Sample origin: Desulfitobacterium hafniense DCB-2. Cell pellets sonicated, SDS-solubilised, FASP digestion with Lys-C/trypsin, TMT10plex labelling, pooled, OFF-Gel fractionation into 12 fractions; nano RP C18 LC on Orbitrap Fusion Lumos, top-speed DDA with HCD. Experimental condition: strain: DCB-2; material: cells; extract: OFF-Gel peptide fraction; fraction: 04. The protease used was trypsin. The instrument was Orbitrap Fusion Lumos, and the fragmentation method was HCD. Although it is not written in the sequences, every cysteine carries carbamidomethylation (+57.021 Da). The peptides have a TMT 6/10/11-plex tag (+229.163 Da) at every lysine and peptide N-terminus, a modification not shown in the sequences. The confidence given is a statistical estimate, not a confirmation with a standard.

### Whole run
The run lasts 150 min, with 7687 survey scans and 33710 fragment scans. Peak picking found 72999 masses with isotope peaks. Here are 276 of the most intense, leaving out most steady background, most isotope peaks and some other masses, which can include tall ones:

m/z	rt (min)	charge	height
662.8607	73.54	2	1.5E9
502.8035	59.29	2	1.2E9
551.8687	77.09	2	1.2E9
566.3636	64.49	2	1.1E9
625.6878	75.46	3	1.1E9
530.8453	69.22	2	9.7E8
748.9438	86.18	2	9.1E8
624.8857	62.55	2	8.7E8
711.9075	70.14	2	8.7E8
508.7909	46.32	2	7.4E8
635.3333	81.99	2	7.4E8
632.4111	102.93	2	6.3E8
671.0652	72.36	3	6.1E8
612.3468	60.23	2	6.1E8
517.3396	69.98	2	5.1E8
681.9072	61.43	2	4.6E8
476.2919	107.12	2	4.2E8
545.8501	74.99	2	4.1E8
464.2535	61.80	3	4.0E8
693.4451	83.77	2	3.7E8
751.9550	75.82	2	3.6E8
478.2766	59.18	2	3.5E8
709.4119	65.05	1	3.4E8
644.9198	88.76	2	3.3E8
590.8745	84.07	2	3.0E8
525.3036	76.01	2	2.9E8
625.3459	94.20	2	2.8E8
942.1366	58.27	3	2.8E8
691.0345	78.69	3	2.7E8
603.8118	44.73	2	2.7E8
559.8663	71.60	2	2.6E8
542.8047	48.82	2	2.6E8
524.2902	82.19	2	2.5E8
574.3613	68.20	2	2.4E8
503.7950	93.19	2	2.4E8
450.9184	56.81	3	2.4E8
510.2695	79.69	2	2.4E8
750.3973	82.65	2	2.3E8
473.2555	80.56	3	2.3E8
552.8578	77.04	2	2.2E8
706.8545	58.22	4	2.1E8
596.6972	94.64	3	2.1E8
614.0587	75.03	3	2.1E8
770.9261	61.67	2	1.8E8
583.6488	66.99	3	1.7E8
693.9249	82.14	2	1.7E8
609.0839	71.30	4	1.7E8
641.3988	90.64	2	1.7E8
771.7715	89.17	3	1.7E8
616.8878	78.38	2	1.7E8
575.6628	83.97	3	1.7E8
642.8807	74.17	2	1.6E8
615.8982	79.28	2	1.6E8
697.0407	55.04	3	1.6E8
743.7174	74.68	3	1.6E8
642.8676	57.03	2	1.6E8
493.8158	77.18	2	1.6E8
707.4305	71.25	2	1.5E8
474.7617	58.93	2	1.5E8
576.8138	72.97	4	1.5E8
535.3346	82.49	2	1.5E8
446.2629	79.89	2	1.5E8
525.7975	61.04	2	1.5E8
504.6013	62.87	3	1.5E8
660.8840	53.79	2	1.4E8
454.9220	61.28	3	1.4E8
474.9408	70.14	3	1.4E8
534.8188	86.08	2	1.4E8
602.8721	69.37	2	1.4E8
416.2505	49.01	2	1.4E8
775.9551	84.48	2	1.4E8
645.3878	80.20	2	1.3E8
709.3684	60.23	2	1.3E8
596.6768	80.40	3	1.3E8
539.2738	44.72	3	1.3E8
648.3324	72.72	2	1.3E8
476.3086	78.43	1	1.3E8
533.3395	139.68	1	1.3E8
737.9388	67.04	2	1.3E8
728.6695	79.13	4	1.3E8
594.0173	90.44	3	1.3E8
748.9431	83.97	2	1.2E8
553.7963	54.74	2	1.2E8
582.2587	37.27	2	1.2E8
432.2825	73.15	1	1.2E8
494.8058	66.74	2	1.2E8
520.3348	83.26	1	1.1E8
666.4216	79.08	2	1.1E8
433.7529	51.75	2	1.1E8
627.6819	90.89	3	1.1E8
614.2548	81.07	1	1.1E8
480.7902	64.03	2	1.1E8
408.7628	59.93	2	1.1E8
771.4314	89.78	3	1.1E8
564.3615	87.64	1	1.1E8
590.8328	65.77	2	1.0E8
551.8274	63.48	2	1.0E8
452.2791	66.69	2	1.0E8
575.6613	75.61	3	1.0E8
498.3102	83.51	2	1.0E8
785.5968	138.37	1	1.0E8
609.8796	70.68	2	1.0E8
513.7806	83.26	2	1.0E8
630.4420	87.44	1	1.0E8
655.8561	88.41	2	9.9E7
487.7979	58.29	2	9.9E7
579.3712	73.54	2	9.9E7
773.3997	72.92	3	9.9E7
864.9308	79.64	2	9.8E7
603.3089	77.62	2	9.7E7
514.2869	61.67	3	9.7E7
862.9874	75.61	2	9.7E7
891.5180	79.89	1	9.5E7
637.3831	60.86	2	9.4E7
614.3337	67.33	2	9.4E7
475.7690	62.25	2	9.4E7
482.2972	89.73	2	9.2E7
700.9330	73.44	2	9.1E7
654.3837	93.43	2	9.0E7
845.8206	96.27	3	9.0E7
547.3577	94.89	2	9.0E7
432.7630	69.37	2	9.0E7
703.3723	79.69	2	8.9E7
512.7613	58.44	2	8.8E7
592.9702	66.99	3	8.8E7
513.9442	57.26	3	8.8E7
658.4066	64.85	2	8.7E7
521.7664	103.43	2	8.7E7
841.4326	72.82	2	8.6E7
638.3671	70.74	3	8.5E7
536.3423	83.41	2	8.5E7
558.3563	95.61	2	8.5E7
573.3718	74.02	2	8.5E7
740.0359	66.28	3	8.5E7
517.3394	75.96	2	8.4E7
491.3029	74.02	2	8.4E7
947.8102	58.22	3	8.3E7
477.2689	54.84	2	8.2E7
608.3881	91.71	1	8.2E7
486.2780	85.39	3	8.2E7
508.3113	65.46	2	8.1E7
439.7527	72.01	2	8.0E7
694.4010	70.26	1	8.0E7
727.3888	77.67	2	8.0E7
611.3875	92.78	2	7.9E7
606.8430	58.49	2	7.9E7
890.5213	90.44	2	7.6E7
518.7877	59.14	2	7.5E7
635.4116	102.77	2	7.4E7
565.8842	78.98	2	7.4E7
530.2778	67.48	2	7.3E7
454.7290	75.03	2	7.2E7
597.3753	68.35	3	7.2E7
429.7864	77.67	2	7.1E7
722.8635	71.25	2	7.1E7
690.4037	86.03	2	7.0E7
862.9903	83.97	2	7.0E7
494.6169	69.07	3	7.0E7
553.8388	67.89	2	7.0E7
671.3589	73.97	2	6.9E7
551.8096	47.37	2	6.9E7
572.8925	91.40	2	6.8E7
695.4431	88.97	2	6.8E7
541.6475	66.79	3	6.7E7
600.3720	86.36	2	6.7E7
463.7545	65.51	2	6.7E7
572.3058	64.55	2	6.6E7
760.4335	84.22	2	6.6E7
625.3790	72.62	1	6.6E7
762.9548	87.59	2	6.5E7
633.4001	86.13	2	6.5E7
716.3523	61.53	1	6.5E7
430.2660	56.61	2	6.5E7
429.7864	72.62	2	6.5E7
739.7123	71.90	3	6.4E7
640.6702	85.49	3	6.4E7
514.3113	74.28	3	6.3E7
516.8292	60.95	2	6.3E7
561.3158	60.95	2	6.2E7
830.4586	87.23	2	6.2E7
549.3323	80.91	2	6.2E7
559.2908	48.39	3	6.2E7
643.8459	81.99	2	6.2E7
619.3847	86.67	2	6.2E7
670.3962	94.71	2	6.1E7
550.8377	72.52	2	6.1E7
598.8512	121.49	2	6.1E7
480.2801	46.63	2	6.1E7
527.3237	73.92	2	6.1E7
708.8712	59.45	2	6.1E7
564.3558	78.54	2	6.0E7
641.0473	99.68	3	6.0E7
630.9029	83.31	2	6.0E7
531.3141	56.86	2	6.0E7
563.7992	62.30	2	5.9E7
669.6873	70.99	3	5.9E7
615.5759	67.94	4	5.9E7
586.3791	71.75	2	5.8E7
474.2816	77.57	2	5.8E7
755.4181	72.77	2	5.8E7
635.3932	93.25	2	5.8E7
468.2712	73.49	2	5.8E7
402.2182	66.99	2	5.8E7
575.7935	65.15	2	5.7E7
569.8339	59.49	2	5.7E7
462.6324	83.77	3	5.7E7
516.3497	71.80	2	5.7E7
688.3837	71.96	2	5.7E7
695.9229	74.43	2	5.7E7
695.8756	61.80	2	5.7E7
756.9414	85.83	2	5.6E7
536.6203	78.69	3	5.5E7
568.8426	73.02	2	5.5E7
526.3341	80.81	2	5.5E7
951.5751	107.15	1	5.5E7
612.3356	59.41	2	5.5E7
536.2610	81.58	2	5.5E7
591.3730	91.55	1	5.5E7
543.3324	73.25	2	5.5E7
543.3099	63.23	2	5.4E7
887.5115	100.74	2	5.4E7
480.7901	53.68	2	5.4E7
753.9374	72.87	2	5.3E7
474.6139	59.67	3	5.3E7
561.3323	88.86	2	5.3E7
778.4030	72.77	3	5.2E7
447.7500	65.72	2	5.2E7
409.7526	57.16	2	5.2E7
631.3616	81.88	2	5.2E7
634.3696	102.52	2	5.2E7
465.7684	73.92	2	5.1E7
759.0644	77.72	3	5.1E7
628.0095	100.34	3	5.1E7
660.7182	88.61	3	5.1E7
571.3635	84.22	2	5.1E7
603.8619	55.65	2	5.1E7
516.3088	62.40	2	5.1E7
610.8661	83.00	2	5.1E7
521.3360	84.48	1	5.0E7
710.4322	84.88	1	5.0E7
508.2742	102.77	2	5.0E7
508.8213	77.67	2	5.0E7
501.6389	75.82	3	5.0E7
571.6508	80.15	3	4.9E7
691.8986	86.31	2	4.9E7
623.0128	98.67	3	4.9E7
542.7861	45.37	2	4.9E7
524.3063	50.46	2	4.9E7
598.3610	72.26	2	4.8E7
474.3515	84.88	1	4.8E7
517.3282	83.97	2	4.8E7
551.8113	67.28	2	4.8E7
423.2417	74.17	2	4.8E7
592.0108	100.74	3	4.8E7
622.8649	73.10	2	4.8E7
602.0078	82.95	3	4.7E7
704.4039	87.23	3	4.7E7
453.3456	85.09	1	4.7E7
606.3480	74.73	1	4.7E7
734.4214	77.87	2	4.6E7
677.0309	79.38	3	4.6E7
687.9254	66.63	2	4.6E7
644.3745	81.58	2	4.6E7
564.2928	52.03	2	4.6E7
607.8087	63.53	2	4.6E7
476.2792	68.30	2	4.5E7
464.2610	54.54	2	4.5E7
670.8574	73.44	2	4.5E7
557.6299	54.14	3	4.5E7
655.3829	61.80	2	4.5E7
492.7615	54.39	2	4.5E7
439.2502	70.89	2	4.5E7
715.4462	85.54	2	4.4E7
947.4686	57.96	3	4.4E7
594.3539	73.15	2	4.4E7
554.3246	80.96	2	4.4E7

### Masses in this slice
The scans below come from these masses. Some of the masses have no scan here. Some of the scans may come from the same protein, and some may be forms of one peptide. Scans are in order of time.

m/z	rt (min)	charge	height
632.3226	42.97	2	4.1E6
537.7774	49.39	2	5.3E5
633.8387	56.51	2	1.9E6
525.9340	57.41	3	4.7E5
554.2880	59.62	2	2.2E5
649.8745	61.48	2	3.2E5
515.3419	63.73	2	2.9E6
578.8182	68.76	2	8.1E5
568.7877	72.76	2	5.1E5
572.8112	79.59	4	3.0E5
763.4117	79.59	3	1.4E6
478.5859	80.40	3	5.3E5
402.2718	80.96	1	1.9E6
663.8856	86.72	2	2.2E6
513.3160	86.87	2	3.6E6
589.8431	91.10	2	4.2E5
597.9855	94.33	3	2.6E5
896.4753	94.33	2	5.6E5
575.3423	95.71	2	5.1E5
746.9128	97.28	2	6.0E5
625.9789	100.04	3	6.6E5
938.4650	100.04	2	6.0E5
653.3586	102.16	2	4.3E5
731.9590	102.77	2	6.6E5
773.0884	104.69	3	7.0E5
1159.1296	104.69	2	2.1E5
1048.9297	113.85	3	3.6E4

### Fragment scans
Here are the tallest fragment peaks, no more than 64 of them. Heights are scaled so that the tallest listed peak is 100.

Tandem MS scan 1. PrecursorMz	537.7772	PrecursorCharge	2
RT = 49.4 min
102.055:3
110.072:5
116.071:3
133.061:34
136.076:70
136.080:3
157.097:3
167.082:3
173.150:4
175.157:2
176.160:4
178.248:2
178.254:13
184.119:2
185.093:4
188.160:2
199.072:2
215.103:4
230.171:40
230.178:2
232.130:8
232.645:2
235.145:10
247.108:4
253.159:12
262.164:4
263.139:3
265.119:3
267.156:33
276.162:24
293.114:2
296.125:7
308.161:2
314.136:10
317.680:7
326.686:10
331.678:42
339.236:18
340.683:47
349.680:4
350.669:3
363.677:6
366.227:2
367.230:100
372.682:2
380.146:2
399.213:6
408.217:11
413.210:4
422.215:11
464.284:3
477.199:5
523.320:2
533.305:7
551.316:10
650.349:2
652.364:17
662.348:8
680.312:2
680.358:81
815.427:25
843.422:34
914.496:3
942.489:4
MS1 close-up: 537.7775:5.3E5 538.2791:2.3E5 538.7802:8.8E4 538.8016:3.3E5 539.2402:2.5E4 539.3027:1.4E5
Potential peptides:
* HPSEYVN: 0.98
Protein: 4-hydroxy-3-methylbut-2-enyl diphosphate reductase (ispH, B8G2Q3)
Ion assignments:
m/z 367.23: b1
m/z 680.36: b4
m/z 136.08: immonium Y
m/z 340.68: b4^2
m/z 331.68: b4-H2O^2
m/z 230.17: cleaved tag
m/z 133.06: y1
m/z 843.42: b5
m/z 815.43: a5
m/z 339.24: a1
m/z 652.36: a4
m/z 422.22: b5^2
m/z 551.32: b3
m/z 235.15: YV-CO internal
m/z 314.14: PSE internal
m/z 232.13: y2
m/z 662.35: b4-H2O
m/z 296.13: PSE-H2O internal
m/z 533.31: b3-H2O
m/z 477.20: PSEY internal
m/z 110.07: immonium H
m/z 185.09: PS internal
m/z 942.49: b6
m/z 215.10: y2-NH3
m/z 413.21: b5-H2O^2
m/z 157.10: PS-CO internal
m/z 102.06: immonium E
m/z 265.12: EY-CO internal
m/z 167.08: PS-H2O internal
m/z 263.14: YV internal
m/z 914.50: a6
m/z 464.28: b2
m/z 293.11: EY internal
m/z 523.32: a3
m/z 380.15: SEY internal

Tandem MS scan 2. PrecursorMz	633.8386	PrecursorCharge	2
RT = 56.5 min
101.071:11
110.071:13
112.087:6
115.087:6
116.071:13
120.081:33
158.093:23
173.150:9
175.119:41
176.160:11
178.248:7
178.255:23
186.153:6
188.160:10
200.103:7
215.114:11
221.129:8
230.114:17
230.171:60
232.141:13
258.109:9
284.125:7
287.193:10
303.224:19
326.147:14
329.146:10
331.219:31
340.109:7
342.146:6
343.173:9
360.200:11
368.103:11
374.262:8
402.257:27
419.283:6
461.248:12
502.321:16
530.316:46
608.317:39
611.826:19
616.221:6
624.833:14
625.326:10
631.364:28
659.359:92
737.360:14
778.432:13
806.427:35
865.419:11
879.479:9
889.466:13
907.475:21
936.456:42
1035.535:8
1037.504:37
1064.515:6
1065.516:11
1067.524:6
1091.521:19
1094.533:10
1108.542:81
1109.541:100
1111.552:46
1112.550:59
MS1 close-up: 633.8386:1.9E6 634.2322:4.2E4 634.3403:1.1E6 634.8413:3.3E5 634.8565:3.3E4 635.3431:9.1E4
Potential peptides:
* TAQEFTQGR: 0.99
Protein: UDP-N-acetylmuramoyl-L-alanyl-D-glutamate--2,6-diaminopimelate ligase (murE, B8FT61)
Ion assignments:
m/z 659.36: b4
m/z 230.17: cleaved tag
m/z 530.32: b3
m/z 936.46: y8
m/z 175.12: y1
m/z 608.32: y5
m/z 806.43: b5
m/z 120.08: immonium F
m/z 331.22: b1
m/z 631.36: a4
m/z 402.26: b2
m/z 158.09: y1-NH3
m/z 907.48: b6
m/z 303.22: a1
m/z 230.11: TQ internal
m/z 502.32: a3
m/z 624.83: precursor-H2O^2
m/z 737.36: y6
m/z 232.14: y2
m/z 778.43: a5
m/z 889.47: b6-H2O
m/z 461.25: y4
m/z 215.11: y2-NH3
m/z 865.42: y7
m/z 101.07: immonium Q
m/z 360.20: y3
m/z 329.15: AQE internal
m/z 625.33: precursor-NH3^2
m/z 258.11: QE internal
m/z 343.17: y3-NH3
m/z 879.48: a6
m/z 374.26: a2
m/z 1035.54: b7
m/z 200.10: AQ internal
m/z 112.09: immonium R-NH3

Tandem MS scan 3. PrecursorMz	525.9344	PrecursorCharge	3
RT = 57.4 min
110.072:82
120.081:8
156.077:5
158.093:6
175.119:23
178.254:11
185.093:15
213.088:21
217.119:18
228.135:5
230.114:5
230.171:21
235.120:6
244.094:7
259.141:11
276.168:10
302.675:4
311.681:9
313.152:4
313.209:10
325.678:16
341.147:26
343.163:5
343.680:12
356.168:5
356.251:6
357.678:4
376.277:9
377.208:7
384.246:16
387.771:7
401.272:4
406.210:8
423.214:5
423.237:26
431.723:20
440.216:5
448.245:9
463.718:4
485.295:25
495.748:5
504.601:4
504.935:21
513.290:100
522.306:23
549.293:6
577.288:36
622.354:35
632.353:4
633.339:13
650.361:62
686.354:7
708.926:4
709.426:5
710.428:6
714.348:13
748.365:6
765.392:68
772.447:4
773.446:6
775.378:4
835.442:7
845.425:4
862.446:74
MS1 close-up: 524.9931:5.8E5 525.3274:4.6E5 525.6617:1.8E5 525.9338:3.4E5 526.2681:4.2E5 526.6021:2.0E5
Potential peptides:
* M[Oxidation]AEHPDQVFTR: 0.99
Protein: Stage 0 sporulation protein A homolog (Dhaf_1285, B8G223)
Ion assignments:
m/z 513.29: b3-CH4SO
m/z 110.07: immonium H
m/z 862.45: y7
m/z 765.39: y6
m/z 650.36: y5
m/z 577.29: b3
m/z 423.24: y3
m/z 341.15: PDQ internal
m/z 175.12: y1
m/z 522.31: y4
m/z 230.17: cleaved tag
m/z 213.09: PD internal
m/z 431.72: y7^2
m/z 384.25: b2-CH4SO
m/z 185.09: PD-CO internal
m/z 633.34: y5-NH3
m/z 714.35: b4
m/z 259.14: y2-NH3
m/z 276.17: y2
m/z 448.25: b2
m/z 120.08: immonium F
m/z 686.35: a4
m/z 377.21: b1
m/z 244.09: DQ internal
m/z 158.09: y1-NH3
m/z 748.37: y6-NH3
m/z 235.12: HP internal
m/z 549.29: a3
m/z 440.22: PDQV internal
m/z 228.14: QV internal
m/z 423.21: y7-NH3^2
m/z 343.16: DQV internal
m/z 357.68: b4^2
m/z 632.35: y5-H2O
m/z 463.72: b6^2
m/z 845.43: y7-NH3
m/z 504.60: precursor-CH4SO^3

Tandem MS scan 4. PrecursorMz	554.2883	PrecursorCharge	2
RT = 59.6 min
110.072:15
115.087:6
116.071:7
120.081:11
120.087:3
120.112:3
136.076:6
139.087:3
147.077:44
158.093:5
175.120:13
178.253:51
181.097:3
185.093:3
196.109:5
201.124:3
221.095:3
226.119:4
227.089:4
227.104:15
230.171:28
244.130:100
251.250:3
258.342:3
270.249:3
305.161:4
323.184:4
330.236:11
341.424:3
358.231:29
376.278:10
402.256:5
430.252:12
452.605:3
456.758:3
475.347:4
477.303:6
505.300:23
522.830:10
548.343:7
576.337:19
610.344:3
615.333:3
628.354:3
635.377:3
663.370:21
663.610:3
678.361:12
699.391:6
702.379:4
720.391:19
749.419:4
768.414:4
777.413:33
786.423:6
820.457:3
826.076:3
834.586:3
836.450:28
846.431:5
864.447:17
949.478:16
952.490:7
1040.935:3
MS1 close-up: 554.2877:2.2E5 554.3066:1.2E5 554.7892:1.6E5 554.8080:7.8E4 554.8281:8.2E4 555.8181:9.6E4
Potential peptides:
* QFASGGSPQ: 0.99
Protein: Small ribosomal subunit protein uS12 (rpsL, B8G1W1)
Ion assignments:
m/z 244.13: y2
m/z 147.08: y1
m/z 777.41: b6
m/z 358.23: b1
m/z 230.17: cleaved tag
m/z 836.45: a7
m/z 505.30: b2
m/z 663.37: b4
m/z 720.39: b5
m/z 576.34: b3
m/z 864.45: b7
m/z 227.10: y2-NH3
m/z 330.24: a1
m/z 120.08: immonium F
m/z 548.34: a3
m/z 477.30: a2
m/z 846.43: b7-H2O
m/z 749.42: a6
m/z 226.12: y2-H2O
m/z 702.38: b5-H2O
m/z 635.38: a4
m/z 185.09: SP internal

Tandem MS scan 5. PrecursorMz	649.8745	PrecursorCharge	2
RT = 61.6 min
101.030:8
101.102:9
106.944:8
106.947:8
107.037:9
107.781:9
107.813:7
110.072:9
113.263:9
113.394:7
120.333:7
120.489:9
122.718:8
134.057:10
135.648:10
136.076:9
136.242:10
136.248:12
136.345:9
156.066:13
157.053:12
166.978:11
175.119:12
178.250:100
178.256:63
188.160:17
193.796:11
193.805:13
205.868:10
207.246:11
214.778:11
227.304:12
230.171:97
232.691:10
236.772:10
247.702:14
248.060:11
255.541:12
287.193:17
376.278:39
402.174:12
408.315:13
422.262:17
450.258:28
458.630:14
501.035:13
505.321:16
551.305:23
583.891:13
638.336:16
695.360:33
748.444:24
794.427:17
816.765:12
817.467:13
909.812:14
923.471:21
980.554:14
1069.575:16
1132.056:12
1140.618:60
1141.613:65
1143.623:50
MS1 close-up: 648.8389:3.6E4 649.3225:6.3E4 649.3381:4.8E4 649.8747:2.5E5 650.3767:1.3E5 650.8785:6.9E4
Potential peptides:
* GYTSGVEK: 0.99
Protein: Iron-sulfur cluster binding protein (Dhaf_3260, B8G1M6)
Ion assignments:
m/z 230.17: cleaved tag
m/z 376.28: y1
m/z 695.36: b5
m/z 450.26: b2
m/z 748.44: y5
m/z 551.31: b3
m/z 923.47: b7
m/z 287.19: b1
m/z 794.43: b6
m/z 422.26: a2
m/z 638.34: b4
m/z 505.32: y2
m/z 136.08: immonium Y

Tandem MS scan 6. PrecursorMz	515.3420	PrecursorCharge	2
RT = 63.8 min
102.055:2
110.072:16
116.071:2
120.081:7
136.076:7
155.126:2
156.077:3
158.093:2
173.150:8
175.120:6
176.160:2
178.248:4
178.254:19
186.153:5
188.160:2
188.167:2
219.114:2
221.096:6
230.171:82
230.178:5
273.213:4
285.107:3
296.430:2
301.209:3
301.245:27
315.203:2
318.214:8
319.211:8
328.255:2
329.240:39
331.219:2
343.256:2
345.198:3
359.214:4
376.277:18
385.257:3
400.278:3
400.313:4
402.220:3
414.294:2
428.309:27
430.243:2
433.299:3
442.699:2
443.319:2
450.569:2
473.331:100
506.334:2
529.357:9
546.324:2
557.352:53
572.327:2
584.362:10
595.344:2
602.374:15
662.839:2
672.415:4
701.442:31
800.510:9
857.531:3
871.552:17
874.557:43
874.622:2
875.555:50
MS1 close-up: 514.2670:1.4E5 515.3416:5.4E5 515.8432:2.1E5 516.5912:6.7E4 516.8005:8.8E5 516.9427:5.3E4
Potential peptides:
* VVTGIRR: 0.55
Protein: ATPase (Dhaf_4450, B8FVQ3), if the peptide is right
Ion assignments:
m/z 230.17: cleaved tag
m/z 329.24: b1
m/z 701.44: y6
m/z 428.31: b2
m/z 301.25: a1
m/z 602.37: y5
m/z 584.36: y5-H2O
m/z 529.36: b3
m/z 175.12: y1
m/z 400.31: a2
m/z 158.09: y1-NH3
m/z 506.33: precursor-H2O^2
m/z 331.22: y2

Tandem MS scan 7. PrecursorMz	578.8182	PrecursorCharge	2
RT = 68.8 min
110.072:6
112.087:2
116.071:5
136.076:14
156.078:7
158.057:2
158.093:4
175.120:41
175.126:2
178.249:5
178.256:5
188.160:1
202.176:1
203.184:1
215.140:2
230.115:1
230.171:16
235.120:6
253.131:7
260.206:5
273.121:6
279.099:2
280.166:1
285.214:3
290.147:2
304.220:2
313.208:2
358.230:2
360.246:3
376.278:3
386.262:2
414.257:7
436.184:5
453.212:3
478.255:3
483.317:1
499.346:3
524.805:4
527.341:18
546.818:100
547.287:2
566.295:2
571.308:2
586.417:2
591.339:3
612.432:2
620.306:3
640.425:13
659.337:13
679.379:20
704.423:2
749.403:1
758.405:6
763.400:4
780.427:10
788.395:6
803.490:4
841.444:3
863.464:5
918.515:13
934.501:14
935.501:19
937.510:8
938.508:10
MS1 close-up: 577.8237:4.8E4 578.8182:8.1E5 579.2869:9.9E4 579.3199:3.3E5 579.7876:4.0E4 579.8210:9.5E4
Potential peptides:
* M[Oxidation]TLIYDR: 0.99
Protein: Flavin-dependent thymidylate synthase (thyX, B8G1U4)
Ion assignments:
m/z 546.82: precursor-CH4SO^2
m/z 175.12: y1
m/z 679.38: y5
m/z 527.34: b3-CH4SO
m/z 230.17: cleaved tag
m/z 136.08: immonium Y
m/z 640.43: b4-CH4SO
m/z 918.52: b6-CH4SO
m/z 780.43: y6
m/z 414.26: b2-CH4SO
m/z 273.12: y2-NH3
m/z 436.18: y3-NH3
m/z 158.09: y1-NH3
m/z 763.40: y6-NH3
m/z 803.49: b5-CH4SO
m/z 591.34: b3
m/z 453.21: y3
m/z 478.26: b2
m/z 566.30: y4
m/z 290.15: y2
m/z 112.09: immonium R-NH3
m/z 704.42: b4

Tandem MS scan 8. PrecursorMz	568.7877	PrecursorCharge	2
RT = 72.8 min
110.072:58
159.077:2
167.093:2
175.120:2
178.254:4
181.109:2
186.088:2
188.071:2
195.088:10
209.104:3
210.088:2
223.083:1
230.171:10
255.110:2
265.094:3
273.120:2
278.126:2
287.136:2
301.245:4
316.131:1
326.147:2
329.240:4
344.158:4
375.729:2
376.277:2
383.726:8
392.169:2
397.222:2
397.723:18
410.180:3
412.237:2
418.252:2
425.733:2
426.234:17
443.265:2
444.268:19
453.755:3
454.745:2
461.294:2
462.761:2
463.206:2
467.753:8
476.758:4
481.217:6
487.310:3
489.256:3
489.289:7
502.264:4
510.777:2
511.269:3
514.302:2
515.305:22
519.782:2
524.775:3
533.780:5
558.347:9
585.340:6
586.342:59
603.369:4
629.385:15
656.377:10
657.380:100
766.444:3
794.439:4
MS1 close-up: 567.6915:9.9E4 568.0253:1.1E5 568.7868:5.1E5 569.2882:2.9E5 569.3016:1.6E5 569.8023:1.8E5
Potential peptides:
* STAPAM[Oxidation]QW: 0.65
Protein: Small ribosomal subunit protein uS12 (rpsL, B8G1W1), if the peptide is right
Ion assignments:
m/z 657.38: b5
m/z 586.34: b4
m/z 629.39: a5
m/z 230.17: cleaved tag
m/z 558.35: a4
m/z 489.29: b3
m/z 418.25: b2
m/z 461.29: a3
m/z 316.13: y2-NH3

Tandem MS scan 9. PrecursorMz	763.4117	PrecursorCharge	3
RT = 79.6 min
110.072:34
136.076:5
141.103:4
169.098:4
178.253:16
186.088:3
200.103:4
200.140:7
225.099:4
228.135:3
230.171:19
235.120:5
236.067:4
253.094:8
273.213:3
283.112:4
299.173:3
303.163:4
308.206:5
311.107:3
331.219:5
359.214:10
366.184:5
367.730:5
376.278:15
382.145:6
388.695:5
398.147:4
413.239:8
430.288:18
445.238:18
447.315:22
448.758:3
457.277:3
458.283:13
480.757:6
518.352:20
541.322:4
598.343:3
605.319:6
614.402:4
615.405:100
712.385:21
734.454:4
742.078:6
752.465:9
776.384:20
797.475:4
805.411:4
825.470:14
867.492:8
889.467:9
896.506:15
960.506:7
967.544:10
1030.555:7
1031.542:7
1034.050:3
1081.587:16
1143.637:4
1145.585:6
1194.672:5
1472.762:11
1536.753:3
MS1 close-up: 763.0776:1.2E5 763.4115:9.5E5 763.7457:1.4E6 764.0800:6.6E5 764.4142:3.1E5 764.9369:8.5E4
Potential peptides:
* EVM[Oxidation]GNLAANLYDHPAAK: 0.99
Protein: UDP-N-acetylmuramoyl-L-alanyl-D-glutamate--2,6-diaminopimelate ligase (murE, B8FT61)
Ion assignments:
m/z 615.41: y4
m/z 110.07: immonium H
m/z 447.32: y2
m/z 712.39: b5-CH4SO
m/z 518.35: y3
m/z 776.38: b5
m/z 230.17: cleaved tag
m/z 430.29: a2
m/z 1081.59: b9-CH4SO
m/z 376.28: y1
m/z 896.51: b7-CH4SO
m/z 825.47: b6-CH4SO
m/z 458.28: b2
m/z 1472.76: b12-CH4SO
m/z 967.54: b8-CH4SO
m/z 359.21: b1
m/z 752.47: y5
m/z 889.47: b6
m/z 867.49: y6
m/z 253.09: DH internal
m/z 200.14: NL-CO internal
m/z 960.51: b7
m/z 1030.56: y7
m/z 1031.54: b8
m/z 742.08: precursor-CH4SO^3
m/z 1145.59: b9
m/z 605.32: b3
m/z 1194.67: b10-CH4SO
m/z 331.22: a1
m/z 308.21: y4^2
m/z 136.08: immonium Y
m/z 235.12: HP internal
m/z 225.10: DH-CO internal
m/z 1143.64: y8
m/z 141.10: PA-CO internal
m/z 541.32: b3-CH4SO
m/z 169.10: PA internal
m/z 1536.75: b12
m/z 186.09: AN internal
m/z 228.14: NL internal
m/z 598.34: b4-CH4SO
m/z 299.17: NLA internal

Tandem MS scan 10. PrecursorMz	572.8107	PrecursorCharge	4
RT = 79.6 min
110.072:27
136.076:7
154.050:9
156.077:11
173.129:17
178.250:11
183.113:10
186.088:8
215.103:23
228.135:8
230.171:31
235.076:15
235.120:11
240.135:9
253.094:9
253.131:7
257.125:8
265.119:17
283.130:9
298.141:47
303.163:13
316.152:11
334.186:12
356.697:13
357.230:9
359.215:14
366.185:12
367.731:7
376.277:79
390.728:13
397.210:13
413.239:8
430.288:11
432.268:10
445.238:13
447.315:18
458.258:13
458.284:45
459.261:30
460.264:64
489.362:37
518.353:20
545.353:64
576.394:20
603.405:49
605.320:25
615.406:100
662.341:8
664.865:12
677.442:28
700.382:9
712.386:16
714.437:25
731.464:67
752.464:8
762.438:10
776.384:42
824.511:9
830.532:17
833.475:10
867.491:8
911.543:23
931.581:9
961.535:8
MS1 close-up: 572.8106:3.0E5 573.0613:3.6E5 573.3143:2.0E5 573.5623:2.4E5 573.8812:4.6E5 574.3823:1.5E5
The same neutral mass as scan 9, at another charge and at about the same time. The peaks in common include scan 9's b3, b5, y1, y2, y3, y4, y5 and y6.
Potential peptides:
* EVM[Oxidation]GNLAANLYDHPAAK: 0.99
Protein: UDP-N-acetylmuramoyl-L-alanyl-D-glutamate--2,6-diaminopimelate ligase (murE, B8FT61)
Ion assignments:
m/z 615.41: y4
m/z 376.28: y1
m/z 458.28: b2
m/z 776.38: b5
m/z 230.17: cleaved tag
m/z 110.07: immonium H
m/z 605.32: b3
m/z 518.35: y3
m/z 447.32: y2
m/z 712.39: b5-CH4SO
m/z 359.22: b1
m/z 664.87: y10^2
m/z 430.29: a2
m/z 240.14: PAA internal
m/z 700.38: y11^2
m/z 662.34: b4
m/z 257.13: AAN internal
m/z 867.49: y6
m/z 752.46: y5
m/z 136.08: immonium Y

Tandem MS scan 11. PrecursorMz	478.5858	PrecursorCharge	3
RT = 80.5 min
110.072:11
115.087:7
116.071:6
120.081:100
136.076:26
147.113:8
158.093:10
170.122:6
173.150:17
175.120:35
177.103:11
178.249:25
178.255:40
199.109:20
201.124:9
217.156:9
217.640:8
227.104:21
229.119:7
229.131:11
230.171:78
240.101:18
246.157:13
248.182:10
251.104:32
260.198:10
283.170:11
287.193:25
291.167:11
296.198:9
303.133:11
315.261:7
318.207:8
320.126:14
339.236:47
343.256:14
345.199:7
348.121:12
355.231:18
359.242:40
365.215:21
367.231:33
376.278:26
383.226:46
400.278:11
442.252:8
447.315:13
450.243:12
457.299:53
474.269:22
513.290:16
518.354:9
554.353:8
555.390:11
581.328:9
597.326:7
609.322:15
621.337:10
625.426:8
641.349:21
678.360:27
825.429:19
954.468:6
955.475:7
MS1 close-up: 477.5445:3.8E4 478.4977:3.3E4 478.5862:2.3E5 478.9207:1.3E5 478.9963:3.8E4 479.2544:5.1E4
Potential peptides:
* H[Oxidation]PEFGFDIAR: 0.65
* HP[Oxidation]EFGFDIAR: 0.10
Protein: Succinate--CoA ligase (ADP-forming) (Dhaf_3089, B8G051), if the peptide is right
Ion assignments (first sequence):
m/z 120.08: immonium F
m/z 230.17: cleaved tag
m/z 383.23: b1
m/z 359.24: y3
m/z 175.12: y1
m/z 678.36: y6
m/z 474.27: y4
m/z 825.43: y7
m/z 355.23: a1
m/z 609.32: b3
m/z 320.13: GFD internal
m/z 246.16: y2
m/z 229.13: y2-NH3
m/z 110.07: immonium H
m/z 621.34: y5
m/z 158.09: y1-NH3
m/z 581.33: a3
m/z 955.48: y8 isotope
m/z 954.47: y8

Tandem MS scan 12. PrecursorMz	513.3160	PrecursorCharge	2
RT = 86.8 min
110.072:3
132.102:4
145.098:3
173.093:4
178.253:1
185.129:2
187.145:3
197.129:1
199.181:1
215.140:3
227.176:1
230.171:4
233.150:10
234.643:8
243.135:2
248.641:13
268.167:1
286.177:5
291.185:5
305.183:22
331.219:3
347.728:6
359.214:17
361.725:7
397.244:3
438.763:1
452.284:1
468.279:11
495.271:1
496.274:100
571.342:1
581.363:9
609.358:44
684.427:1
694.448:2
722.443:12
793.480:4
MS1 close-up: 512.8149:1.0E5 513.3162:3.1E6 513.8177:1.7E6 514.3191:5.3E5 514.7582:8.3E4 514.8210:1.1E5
Potential peptides:
* EHLLATL: 0.99
Protein: 4-hydroxy-3-methylbut-2-enyl diphosphate reductase (ispH, B8G2Q3)
Ion assignments:
m/z 496.27: b2
m/z 609.36: b3
m/z 359.21: b1
m/z 722.44: b4
m/z 468.28: a2
m/z 233.15: y2
m/z 581.36: a3
m/z 361.73: b4^2
m/z 286.18: y3-H2O
m/z 173.09: AT internal
m/z 230.17: cleaved tag
m/z 793.48: b5
m/z 132.10: y1
m/z 110.07: immonium H
m/z 331.22: a1
m/z 397.24: b5^2
m/z 145.10: AT-CO internal
m/z 215.14: y2-H2O
m/z 694.45: a4
m/z 185.13: LA internal
m/z 438.76: b6-H2O^2
m/z 199.18: LL-CO internal
m/z 227.18: LL internal

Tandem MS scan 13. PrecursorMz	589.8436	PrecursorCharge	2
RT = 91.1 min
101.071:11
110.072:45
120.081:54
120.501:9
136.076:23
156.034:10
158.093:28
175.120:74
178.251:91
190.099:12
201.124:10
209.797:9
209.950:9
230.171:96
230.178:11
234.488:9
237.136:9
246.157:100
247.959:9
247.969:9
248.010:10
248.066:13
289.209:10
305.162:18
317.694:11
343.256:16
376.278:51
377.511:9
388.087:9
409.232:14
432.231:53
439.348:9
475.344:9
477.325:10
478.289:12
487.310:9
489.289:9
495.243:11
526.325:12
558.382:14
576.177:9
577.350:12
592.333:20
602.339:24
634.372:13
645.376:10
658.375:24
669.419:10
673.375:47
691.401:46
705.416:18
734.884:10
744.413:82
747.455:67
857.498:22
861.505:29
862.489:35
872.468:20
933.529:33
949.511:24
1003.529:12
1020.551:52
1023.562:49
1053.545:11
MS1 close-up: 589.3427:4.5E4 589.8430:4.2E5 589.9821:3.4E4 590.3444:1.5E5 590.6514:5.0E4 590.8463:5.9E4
Potential peptides:
* SDLGAALFR: 0.99
Protein: Uncharacterized protein (Dhaf_1570, B8FP95)
Ion assignments:
m/z 230.17: cleaved tag
m/z 744.41: b6
m/z 175.12: y1
m/z 747.46: y7
m/z 120.08: immonium F
m/z 432.23: b2
m/z 673.38: b5
m/z 862.49: y8
m/z 158.09: y1-NH3
m/z 602.34: b4
m/z 857.50: b7
m/z 305.16: y2-NH3
m/z 634.37: y6
m/z 577.35: y5
m/z 289.21: a1
m/z 645.38: a5
m/z 489.29: y4-NH3

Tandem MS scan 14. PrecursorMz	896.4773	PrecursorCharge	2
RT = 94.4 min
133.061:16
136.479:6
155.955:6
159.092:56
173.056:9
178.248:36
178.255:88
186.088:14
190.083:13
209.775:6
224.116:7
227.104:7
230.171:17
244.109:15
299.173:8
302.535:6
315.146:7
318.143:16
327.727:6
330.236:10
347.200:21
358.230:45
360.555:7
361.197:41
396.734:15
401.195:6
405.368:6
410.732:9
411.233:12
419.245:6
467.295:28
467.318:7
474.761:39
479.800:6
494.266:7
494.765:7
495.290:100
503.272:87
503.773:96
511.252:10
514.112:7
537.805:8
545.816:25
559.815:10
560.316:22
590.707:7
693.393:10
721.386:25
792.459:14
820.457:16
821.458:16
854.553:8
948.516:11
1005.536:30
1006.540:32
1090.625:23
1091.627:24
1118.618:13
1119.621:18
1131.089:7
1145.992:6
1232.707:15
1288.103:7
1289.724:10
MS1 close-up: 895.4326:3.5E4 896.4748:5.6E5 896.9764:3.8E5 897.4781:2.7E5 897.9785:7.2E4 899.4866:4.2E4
Potential peptides:
* QHPEVQGILGWAGGN: 0.99
Protein: 4-hydroxy-3-methylbut-2-enyl diphosphate reductase (ispH, B8G2Q3)
Ion assignments:
m/z 495.29: b2
m/z 503.77: b7^2 isotope
m/z 503.27: b7^2
m/z 159.09: immonium W
m/z 358.23: b1
m/z 1006.54: b7 isotope
m/z 1005.54: b7
m/z 467.30: a2
m/z 721.39: b4
m/z 1091.63: a8 isotope
m/z 1090.63: a8
m/z 1119.62: b8 isotope
m/z 230.17: cleaved tag
m/z 821.46: b5 isotope
m/z 318.14: y4
m/z 133.06: y1
m/z 820.46: b5
m/z 792.46: a5
m/z 186.09: AGG internal
m/z 1118.62: b8
m/z 190.08: y2
m/z 948.52: b6
m/z 693.39: a4
m/z 330.24: a1
m/z 559.82: b8^2
m/z 511.25: PEVQG internal
m/z 173.06: y2-NH3
m/z 299.17: QGI internal
m/z 315.15: GWA internal
m/z 494.77: b7-H2O^2 isotope
m/z 494.27: b7-H2O^2

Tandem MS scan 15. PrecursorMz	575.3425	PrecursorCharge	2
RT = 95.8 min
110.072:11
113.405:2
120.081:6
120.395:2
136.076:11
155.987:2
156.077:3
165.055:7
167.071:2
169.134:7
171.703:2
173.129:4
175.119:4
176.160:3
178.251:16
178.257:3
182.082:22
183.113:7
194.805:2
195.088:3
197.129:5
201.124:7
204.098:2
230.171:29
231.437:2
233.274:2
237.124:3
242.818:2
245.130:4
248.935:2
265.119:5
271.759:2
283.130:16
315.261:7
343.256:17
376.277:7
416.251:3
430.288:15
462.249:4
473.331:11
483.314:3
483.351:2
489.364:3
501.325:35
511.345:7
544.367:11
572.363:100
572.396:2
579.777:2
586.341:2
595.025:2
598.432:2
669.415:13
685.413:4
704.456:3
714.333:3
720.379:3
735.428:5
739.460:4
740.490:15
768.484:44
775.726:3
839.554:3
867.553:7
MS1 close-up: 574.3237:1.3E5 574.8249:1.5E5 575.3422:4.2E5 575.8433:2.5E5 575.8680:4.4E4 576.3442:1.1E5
Potential peptides:
* LSAAPVVTY: 0.99
Protein: UDP-N-acetylmuramoyl-L-alanyl-D-glutamate--2,6-diaminopimelate ligase (murE, B8FT61)
Ion assignments:
m/z 572.36: b4
m/z 768.48: b6
m/z 501.33: b3
m/z 230.17: cleaved tag
m/z 182.08: y1
m/z 343.26: b1
m/z 283.13: y2
m/z 430.29: b2
m/z 740.49: a6
m/z 669.42: b5
m/z 473.33: a3
m/z 544.37: a4
m/z 136.08: immonium Y
m/z 315.26: a1
m/z 201.12: VT internal
m/z 183.11: VT-H2O internal
m/z 169.13: PV-CO internal
m/z 867.55: b7
m/z 197.13: PV internal
m/z 265.12: y2-H2O
m/z 173.13: VT-CO internal
m/z 839.55: a7
m/z 483.31: b3-H2O

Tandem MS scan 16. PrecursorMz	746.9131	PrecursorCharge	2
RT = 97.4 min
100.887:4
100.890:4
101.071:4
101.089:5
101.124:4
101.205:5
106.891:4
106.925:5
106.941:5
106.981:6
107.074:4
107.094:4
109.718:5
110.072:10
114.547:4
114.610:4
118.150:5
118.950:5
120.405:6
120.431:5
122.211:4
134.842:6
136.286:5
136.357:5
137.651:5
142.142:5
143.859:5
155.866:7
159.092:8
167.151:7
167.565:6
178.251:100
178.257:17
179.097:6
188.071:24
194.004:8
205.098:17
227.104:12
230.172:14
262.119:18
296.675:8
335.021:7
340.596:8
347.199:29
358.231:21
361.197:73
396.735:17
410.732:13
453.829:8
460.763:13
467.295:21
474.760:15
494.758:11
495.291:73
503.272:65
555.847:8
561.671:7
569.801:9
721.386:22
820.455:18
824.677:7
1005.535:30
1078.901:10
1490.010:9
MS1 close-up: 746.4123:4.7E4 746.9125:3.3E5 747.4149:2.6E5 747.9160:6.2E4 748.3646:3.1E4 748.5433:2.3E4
Relative to scan 14, the neutral mass is about 299.13 Da lighter. Recurring here: that scan's b1, b2, b4, b5, b7 and b7^2.
Potential peptides:
* QHPEVQGILGW: 0.99
Protein: 4-hydroxy-3-methylbut-2-enyl diphosphate reductase (ispH, B8G2Q3)
Ion assignments:
m/z 495.29: b2
m/z 503.27: b7^2
m/z 1005.54: b7
m/z 721.39: b4
m/z 358.23: b1
m/z 467.30: a2
m/z 820.46: b5
m/z 262.12: y2
m/z 205.10: y1
m/z 474.76: b6^2
m/z 230.17: cleaved tag
m/z 410.73: b5^2
m/z 494.76: b7-NH3^2
m/z 110.07: immonium H
m/z 159.09: immonium W
m/z 101.07: immonium Q

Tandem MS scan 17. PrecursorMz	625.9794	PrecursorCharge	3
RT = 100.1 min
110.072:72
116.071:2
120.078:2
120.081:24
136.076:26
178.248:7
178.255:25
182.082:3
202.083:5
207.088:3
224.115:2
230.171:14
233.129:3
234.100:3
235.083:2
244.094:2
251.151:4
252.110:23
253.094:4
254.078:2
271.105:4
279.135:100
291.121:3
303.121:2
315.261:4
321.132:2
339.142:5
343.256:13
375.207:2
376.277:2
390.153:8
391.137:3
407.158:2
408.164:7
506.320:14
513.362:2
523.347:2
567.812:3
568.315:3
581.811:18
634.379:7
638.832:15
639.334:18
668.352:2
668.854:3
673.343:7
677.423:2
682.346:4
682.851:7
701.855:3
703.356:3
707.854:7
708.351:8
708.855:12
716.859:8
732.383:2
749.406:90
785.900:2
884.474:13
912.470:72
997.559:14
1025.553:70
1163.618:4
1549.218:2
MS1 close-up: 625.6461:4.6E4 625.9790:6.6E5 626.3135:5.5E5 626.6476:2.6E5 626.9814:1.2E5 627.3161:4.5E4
Potential peptides:
* LYQDYIHNSSFPY: 0.99
Protein: ATPase (Dhaf_4450, B8FVQ3)
Ion assignments:
m/z 279.14: y2
m/z 749.41: b4
m/z 110.07: immonium H
m/z 912.47: b5
m/z 1025.55: b6
m/z 136.08: immonium Y
m/z 120.08: immonium F
m/z 252.11: HN internal
m/z 639.33: b8^2 isotope
m/z 581.81: b7^2
m/z 638.83: b8^2
m/z 230.17: cleaved tag
m/z 506.32: b2
m/z 997.56: a6
m/z 343.26: b1
m/z 884.47: a5
m/z 716.86: b10-H2O^2
m/z 673.34: b9-H2O^2
m/z 634.38: b3
m/z 682.85: b9^2 isotope
m/z 339.14: HNS internal
m/z 202.08: NS internal
m/z 682.35: b9^2
m/z 251.15: IH internal
m/z 315.26: a1
m/z 182.08: y1
m/z 224.12: HN-CO internal
m/z 321.13: HNS-H2O internal
m/z 732.38: b4-NH3
m/z 407.16: YQD internal
m/z 244.09: QD internal

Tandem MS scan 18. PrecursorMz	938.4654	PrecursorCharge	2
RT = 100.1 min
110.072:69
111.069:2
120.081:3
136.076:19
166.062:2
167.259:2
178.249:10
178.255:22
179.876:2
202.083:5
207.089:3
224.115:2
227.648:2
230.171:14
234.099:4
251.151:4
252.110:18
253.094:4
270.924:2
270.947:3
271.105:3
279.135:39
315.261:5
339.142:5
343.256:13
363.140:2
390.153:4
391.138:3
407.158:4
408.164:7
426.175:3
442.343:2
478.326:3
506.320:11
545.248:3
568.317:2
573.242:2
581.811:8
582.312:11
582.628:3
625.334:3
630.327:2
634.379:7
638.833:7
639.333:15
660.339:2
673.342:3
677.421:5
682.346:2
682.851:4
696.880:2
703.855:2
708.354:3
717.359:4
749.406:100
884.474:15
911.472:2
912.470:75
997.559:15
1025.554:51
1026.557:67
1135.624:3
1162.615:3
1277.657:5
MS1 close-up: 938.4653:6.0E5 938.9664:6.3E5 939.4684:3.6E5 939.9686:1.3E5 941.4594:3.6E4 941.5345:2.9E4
The same neutral mass as scan 17, in a different charge state and at about the same time. Recurring here: scan 17's b3, b4, b5, b6, b7^2, b8^2, b9^2 and y2.
Potential peptides:
* LYQDYIHNSSFPY: 0.99
Protein: ATPase (Dhaf_4450, B8FVQ3)
Ion assignments:
m/z 749.41: b4
m/z 912.47: b5
m/z 110.07: immonium H
m/z 1025.55: b6
m/z 279.14: y2
m/z 136.08: immonium Y
m/z 252.11: HN internal
m/z 884.47: a5
m/z 997.56: a6
m/z 230.17: cleaved tag
m/z 343.26: b1
m/z 506.32: b2
m/z 582.31: b7^2 isotope
m/z 581.81: b7^2
m/z 634.38: b3
m/z 638.83: b8^2
m/z 315.26: a1
m/z 202.08: NS internal
m/z 339.14: HNS internal
m/z 251.15: IH internal
m/z 407.16: YQD internal
m/z 682.85: b9^2 isotope
m/z 1162.62: b7
m/z 478.33: a2
m/z 120.08: immonium F
m/z 673.34: b9-H2O^2
m/z 426.18: HNSS internal
m/z 682.35: b9^2
m/z 224.12: HN-CO internal

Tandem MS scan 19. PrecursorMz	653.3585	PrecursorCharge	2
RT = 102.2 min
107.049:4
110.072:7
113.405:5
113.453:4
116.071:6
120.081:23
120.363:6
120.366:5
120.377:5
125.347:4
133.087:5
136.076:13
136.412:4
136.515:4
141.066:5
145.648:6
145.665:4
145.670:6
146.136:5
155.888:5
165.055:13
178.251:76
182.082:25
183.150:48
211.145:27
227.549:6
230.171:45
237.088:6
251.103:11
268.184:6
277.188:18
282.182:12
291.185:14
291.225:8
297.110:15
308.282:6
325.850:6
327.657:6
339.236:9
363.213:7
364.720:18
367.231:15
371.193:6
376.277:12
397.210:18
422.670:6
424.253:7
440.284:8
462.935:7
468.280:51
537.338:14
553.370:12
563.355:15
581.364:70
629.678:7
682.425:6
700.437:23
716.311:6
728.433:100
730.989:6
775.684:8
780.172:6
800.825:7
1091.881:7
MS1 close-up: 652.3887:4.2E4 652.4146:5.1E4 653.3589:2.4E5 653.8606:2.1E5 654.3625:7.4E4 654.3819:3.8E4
Potential peptides:
* HTLFPLADY: 0.99
Protein: tRNA-specific 2-thiouridylase MnmA (mnmA, Q24US9)
Ion assignments:
m/z 728.43: b4
m/z 581.36: b3
m/z 468.28: b2
m/z 183.15: PL-CO internal
m/z 230.17: cleaved tag
m/z 211.15: PL internal
m/z 182.08: y1
m/z 120.08: immonium F
m/z 700.44: a4
m/z 397.21: PLAD internal
m/z 364.72: b4^2
m/z 367.23: b1
m/z 297.11: y2
m/z 563.36: b3-H2O
m/z 136.08: immonium Y
m/z 282.18: PLA internal
m/z 553.37: a3
m/z 339.24: a1
m/z 440.28: a2
m/z 110.07: immonium H

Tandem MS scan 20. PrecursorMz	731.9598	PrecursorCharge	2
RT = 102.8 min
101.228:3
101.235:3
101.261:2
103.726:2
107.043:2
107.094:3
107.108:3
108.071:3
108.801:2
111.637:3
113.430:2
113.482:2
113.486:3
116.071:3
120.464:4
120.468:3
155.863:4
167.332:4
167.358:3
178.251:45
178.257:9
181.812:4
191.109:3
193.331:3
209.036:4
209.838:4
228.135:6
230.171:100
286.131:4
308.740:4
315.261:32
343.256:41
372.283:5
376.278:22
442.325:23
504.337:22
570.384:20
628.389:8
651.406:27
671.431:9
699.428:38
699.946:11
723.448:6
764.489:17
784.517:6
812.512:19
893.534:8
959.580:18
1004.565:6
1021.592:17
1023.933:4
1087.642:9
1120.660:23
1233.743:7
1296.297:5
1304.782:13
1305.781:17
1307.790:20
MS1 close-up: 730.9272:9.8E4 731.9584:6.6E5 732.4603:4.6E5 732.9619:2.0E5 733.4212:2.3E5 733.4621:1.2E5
Potential peptides:
* IVQEIFQK: 0.50
* LVQEIFQK: 0.50
Protein: Iron-sulfur cluster binding protein (Dhaf_3260, B8G1M6)
Ion assignments (first sequence):
m/z 230.17: cleaved tag
m/z 343.26: b1
m/z 699.43: b4
m/z 315.26: a1
m/z 651.41: y3
m/z 442.33: b2
m/z 1120.66: y7
m/z 376.28: y1
m/z 504.34: y2
m/z 570.38: b3
m/z 812.51: b5
m/z 959.58: b6
m/z 1021.59: y6
m/z 764.49: y4
m/z 671.43: a4
m/z 1087.64: b7
m/z 893.53: y5
m/z 1004.57: y6-NH3
m/z 723.45: precursor-NH3^2
m/z 784.52: a5
m/z 228.14: VQ internal

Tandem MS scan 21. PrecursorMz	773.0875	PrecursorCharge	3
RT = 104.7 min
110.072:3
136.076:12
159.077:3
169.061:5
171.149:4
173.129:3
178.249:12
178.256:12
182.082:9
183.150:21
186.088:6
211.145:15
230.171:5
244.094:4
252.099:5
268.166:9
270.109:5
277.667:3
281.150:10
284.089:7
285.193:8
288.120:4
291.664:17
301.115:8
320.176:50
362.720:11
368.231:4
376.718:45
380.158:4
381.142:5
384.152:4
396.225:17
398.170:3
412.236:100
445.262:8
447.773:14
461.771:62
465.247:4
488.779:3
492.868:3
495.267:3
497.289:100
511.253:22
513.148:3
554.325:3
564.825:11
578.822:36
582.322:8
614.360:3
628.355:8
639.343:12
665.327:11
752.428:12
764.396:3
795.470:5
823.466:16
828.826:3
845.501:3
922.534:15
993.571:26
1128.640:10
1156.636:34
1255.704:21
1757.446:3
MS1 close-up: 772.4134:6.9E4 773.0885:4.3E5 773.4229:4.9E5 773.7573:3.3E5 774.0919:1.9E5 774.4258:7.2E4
Potential peptides:
* TNHGLAVAYVPLGQDATVVY: 0.99
Protein: VanW family protein (Dhaf_4437, B8FVP0)
Ion assignments:
m/z 412.24: b6^2
m/z 497.29: b8^2
m/z 461.77: b7^2
m/z 320.18: b4^2
m/z 376.72: b5^2
m/z 578.82: b9^2
m/z 1156.64: b9
m/z 993.57: b8
m/z 511.25: PLGQD internal
m/z 183.15: PL-CO internal
m/z 1255.70: b10
m/z 291.66: b3^2
m/z 396.23: PLGQ internal
m/z 823.47: b6
m/z 211.15: PL internal
m/z 922.53: b7
m/z 136.08: immonium Y
m/z 752.43: b5
m/z 639.34: b4
m/z 1128.64: a9
m/z 281.15: y2
m/z 268.17: PLG internal
m/z 182.08: y1
m/z 301.12: GQD internal
m/z 582.32: b3
m/z 445.26: b2
m/z 628.36: b10^2
m/z 186.09: GQ internal
m/z 795.47: a6
m/z 270.11: DAT-H2O internal
m/z 230.17: cleaved tag
m/z 244.09: QD internal
m/z 288.12: DAT internal
m/z 554.33: a3
m/z 110.07: immonium H
m/z 488.78: b8-NH3^2

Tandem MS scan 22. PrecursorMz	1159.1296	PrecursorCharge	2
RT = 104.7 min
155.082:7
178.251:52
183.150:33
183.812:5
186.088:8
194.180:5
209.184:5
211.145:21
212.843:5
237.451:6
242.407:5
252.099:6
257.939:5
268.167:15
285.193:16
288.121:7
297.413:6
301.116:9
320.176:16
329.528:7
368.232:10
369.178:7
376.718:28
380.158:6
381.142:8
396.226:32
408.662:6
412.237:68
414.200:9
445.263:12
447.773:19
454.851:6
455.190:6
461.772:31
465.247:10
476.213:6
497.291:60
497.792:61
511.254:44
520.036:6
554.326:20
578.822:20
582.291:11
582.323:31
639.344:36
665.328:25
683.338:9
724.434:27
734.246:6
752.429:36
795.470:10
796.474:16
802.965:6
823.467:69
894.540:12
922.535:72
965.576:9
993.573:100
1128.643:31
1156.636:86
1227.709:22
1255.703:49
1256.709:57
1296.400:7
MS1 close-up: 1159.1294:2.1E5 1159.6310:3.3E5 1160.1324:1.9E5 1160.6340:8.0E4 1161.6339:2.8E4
The same neutral mass as scan 21, in a different charge state and at about the same time. Recurring here: scan 21's b3, b4, b5, b6, b7, b8, b9 and b10.
Potential peptides:
* TNHGLAVAYVPLGQDATVVY: 0.90
Protein: VanW family protein (Dhaf_4437, B8FVP0)
Ion assignments:
m/z 993.57: b8
m/z 1156.64: b9
m/z 922.54: b7
m/z 823.47: b6
m/z 1256.71: b10 isotope
m/z 1255.70: b10
m/z 511.25: PLGQD internal
m/z 639.34: b4
m/z 752.43: b5
m/z 396.23: PLGQ internal
m/z 582.32: b3
m/z 1128.64: a9
m/z 724.43: a5
m/z 1227.71: a10
m/z 554.33: a3
m/z 268.17: PLG internal
m/z 894.54: a7
m/z 445.26: b2
m/z 582.29: PLGQDA internal
m/z 795.47: a6
m/z 414.20: LGQD internal
m/z 965.58: a8
m/z 301.12: GQD internal
m/z 288.12: DAT internal

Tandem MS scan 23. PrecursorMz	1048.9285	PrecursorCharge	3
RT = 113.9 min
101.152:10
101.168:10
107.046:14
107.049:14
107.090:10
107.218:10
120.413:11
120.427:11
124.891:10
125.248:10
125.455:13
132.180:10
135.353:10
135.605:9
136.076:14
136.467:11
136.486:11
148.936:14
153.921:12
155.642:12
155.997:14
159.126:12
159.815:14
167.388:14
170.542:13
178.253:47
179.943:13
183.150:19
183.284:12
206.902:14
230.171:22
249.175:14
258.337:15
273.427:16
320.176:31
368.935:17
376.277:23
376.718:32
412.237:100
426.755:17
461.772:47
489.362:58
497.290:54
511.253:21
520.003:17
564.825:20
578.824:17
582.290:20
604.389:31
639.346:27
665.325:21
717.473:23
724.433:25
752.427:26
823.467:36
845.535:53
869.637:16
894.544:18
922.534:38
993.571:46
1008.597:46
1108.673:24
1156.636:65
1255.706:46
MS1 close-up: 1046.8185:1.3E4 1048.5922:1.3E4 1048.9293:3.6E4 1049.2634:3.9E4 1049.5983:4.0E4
Potential peptides:
* TNHGLAVAYVPLGQDATVVYGAIDLK via the M+1 peak: 0.99
Protein: VanW family protein (Dhaf_4437, B8FVP0)
Ion assignments:
m/z 412.24: b6^2
m/z 1156.64: b9
m/z 489.36: y2
m/z 497.29: b8^2
m/z 845.54: y6
m/z 461.77: b7^2
m/z 1255.71: b10
m/z 993.57: b8
m/z 1008.60: y7
m/z 922.53: b7
m/z 823.47: b6
m/z 376.72: b5^2
m/z 320.18: b4^2
m/z 604.39: y3
m/z 639.35: b4
m/z 752.43: b5
m/z 724.43: a5
m/z 717.47: y4
m/z 376.28: y1
m/z 230.17: cleaved tag
m/z 511.25: PLGQD internal
m/z 582.29: PLGQDA internal
m/z 894.54: a7
m/z 578.82: b9^2
m/z 136.08: immonium Y

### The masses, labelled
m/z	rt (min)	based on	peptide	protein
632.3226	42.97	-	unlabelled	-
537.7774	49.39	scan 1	HPSEYVN	ispH
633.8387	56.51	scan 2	TAQEFTQGR	murE
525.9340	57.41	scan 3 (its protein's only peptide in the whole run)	M[Oxidation]AEHPDQVFTR	Stage 0 sporulation protein A homolog (B8G223) (rests on one peptide)
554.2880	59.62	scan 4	QFASGGSPQ	rpsL
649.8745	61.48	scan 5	GYTSGVEK	Iron-sulfur cluster binding protein (B8G1M6)
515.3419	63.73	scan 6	VVTGIRR (uncertain)	ATPase (B8FVQ3), if the peptide is right
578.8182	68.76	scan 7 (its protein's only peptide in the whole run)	M[Oxidation]TLIYDR	thyX (rests on one peptide)
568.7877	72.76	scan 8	STAPAM[Oxidation]QW (uncertain)	rpsL, if the peptide is right
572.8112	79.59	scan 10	EVM[Oxidation]GNLAANLYDHPAAK	murE
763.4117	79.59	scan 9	EVM[Oxidation]GNLAANLYDHPAAK	murE
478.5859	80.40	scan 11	H[Oxidation]PEFGFDIAR (uncertain)	Succinate--CoA ligase (ADP-forming) (B8G051), if the peptide is right
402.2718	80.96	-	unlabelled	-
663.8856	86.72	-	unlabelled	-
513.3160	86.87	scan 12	EHLLATL	ispH
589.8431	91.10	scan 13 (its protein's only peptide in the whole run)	SDLGAALFR	Uncharacterized protein (B8FP95) (rests on one peptide)
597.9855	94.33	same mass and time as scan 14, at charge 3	QHPEVQGILGWAGGN	ispH
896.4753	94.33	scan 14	QHPEVQGILGWAGGN	ispH
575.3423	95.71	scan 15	LSAAPVVTY	murE
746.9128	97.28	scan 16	QHPEVQGILGW	ispH
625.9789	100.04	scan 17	LYQDYIHNSSFPY	ATPase (B8FVQ3)
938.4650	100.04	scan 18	LYQDYIHNSSFPY	ATPase (B8FVQ3)
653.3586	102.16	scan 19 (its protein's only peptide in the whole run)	HTLFPLADY	mnmA (rests on one peptide)
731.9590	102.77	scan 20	IVQEIFQK (I or L uncertain)	Iron-sulfur cluster binding protein (B8G1M6)
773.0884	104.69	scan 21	TNHGLAVAYVPLGQDATVVY	VanW family protein (B8FVP0)
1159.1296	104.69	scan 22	TNHGLAVAYVPLGQDATVVY	VanW family protein (B8FVP0)
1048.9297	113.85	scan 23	TNHGLAVAYVPLGQDATVVYGAIDLK via the M+1 peak	VanW family protein (B8FVP0)

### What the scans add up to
- Scans 1, 12, 14 and 16: 4 peptides of 4-hydroxy-3-methylbut-2-enyl diphosphate reductase (ispH, B8G2Q3). These scans cover residues 120-134, 462-468 and 509-515 of its 661 residues.
- Scans 2, 9, 10 and 15: 3 peptides of UDP-N-acetylmuramoyl-L-alanyl-D-glutamate--2,6-diaminopimelate ligase (murE, B8FT61). These scans cover residues 91-107, 255-263 and 369-377 of its 495 residues.
- Scans 5 and 20: 2 peptides of Iron-sulfur cluster binding protein (Dhaf_3260, B8G1M6). These scans cover residues 95-102 and 394-401 of its 480 residues.
- Scans 21, 22 and 23: 2 peptides of VanW family protein (Dhaf_4437, B8FVP0). These scans cover residues 312-337 of its 503 residues.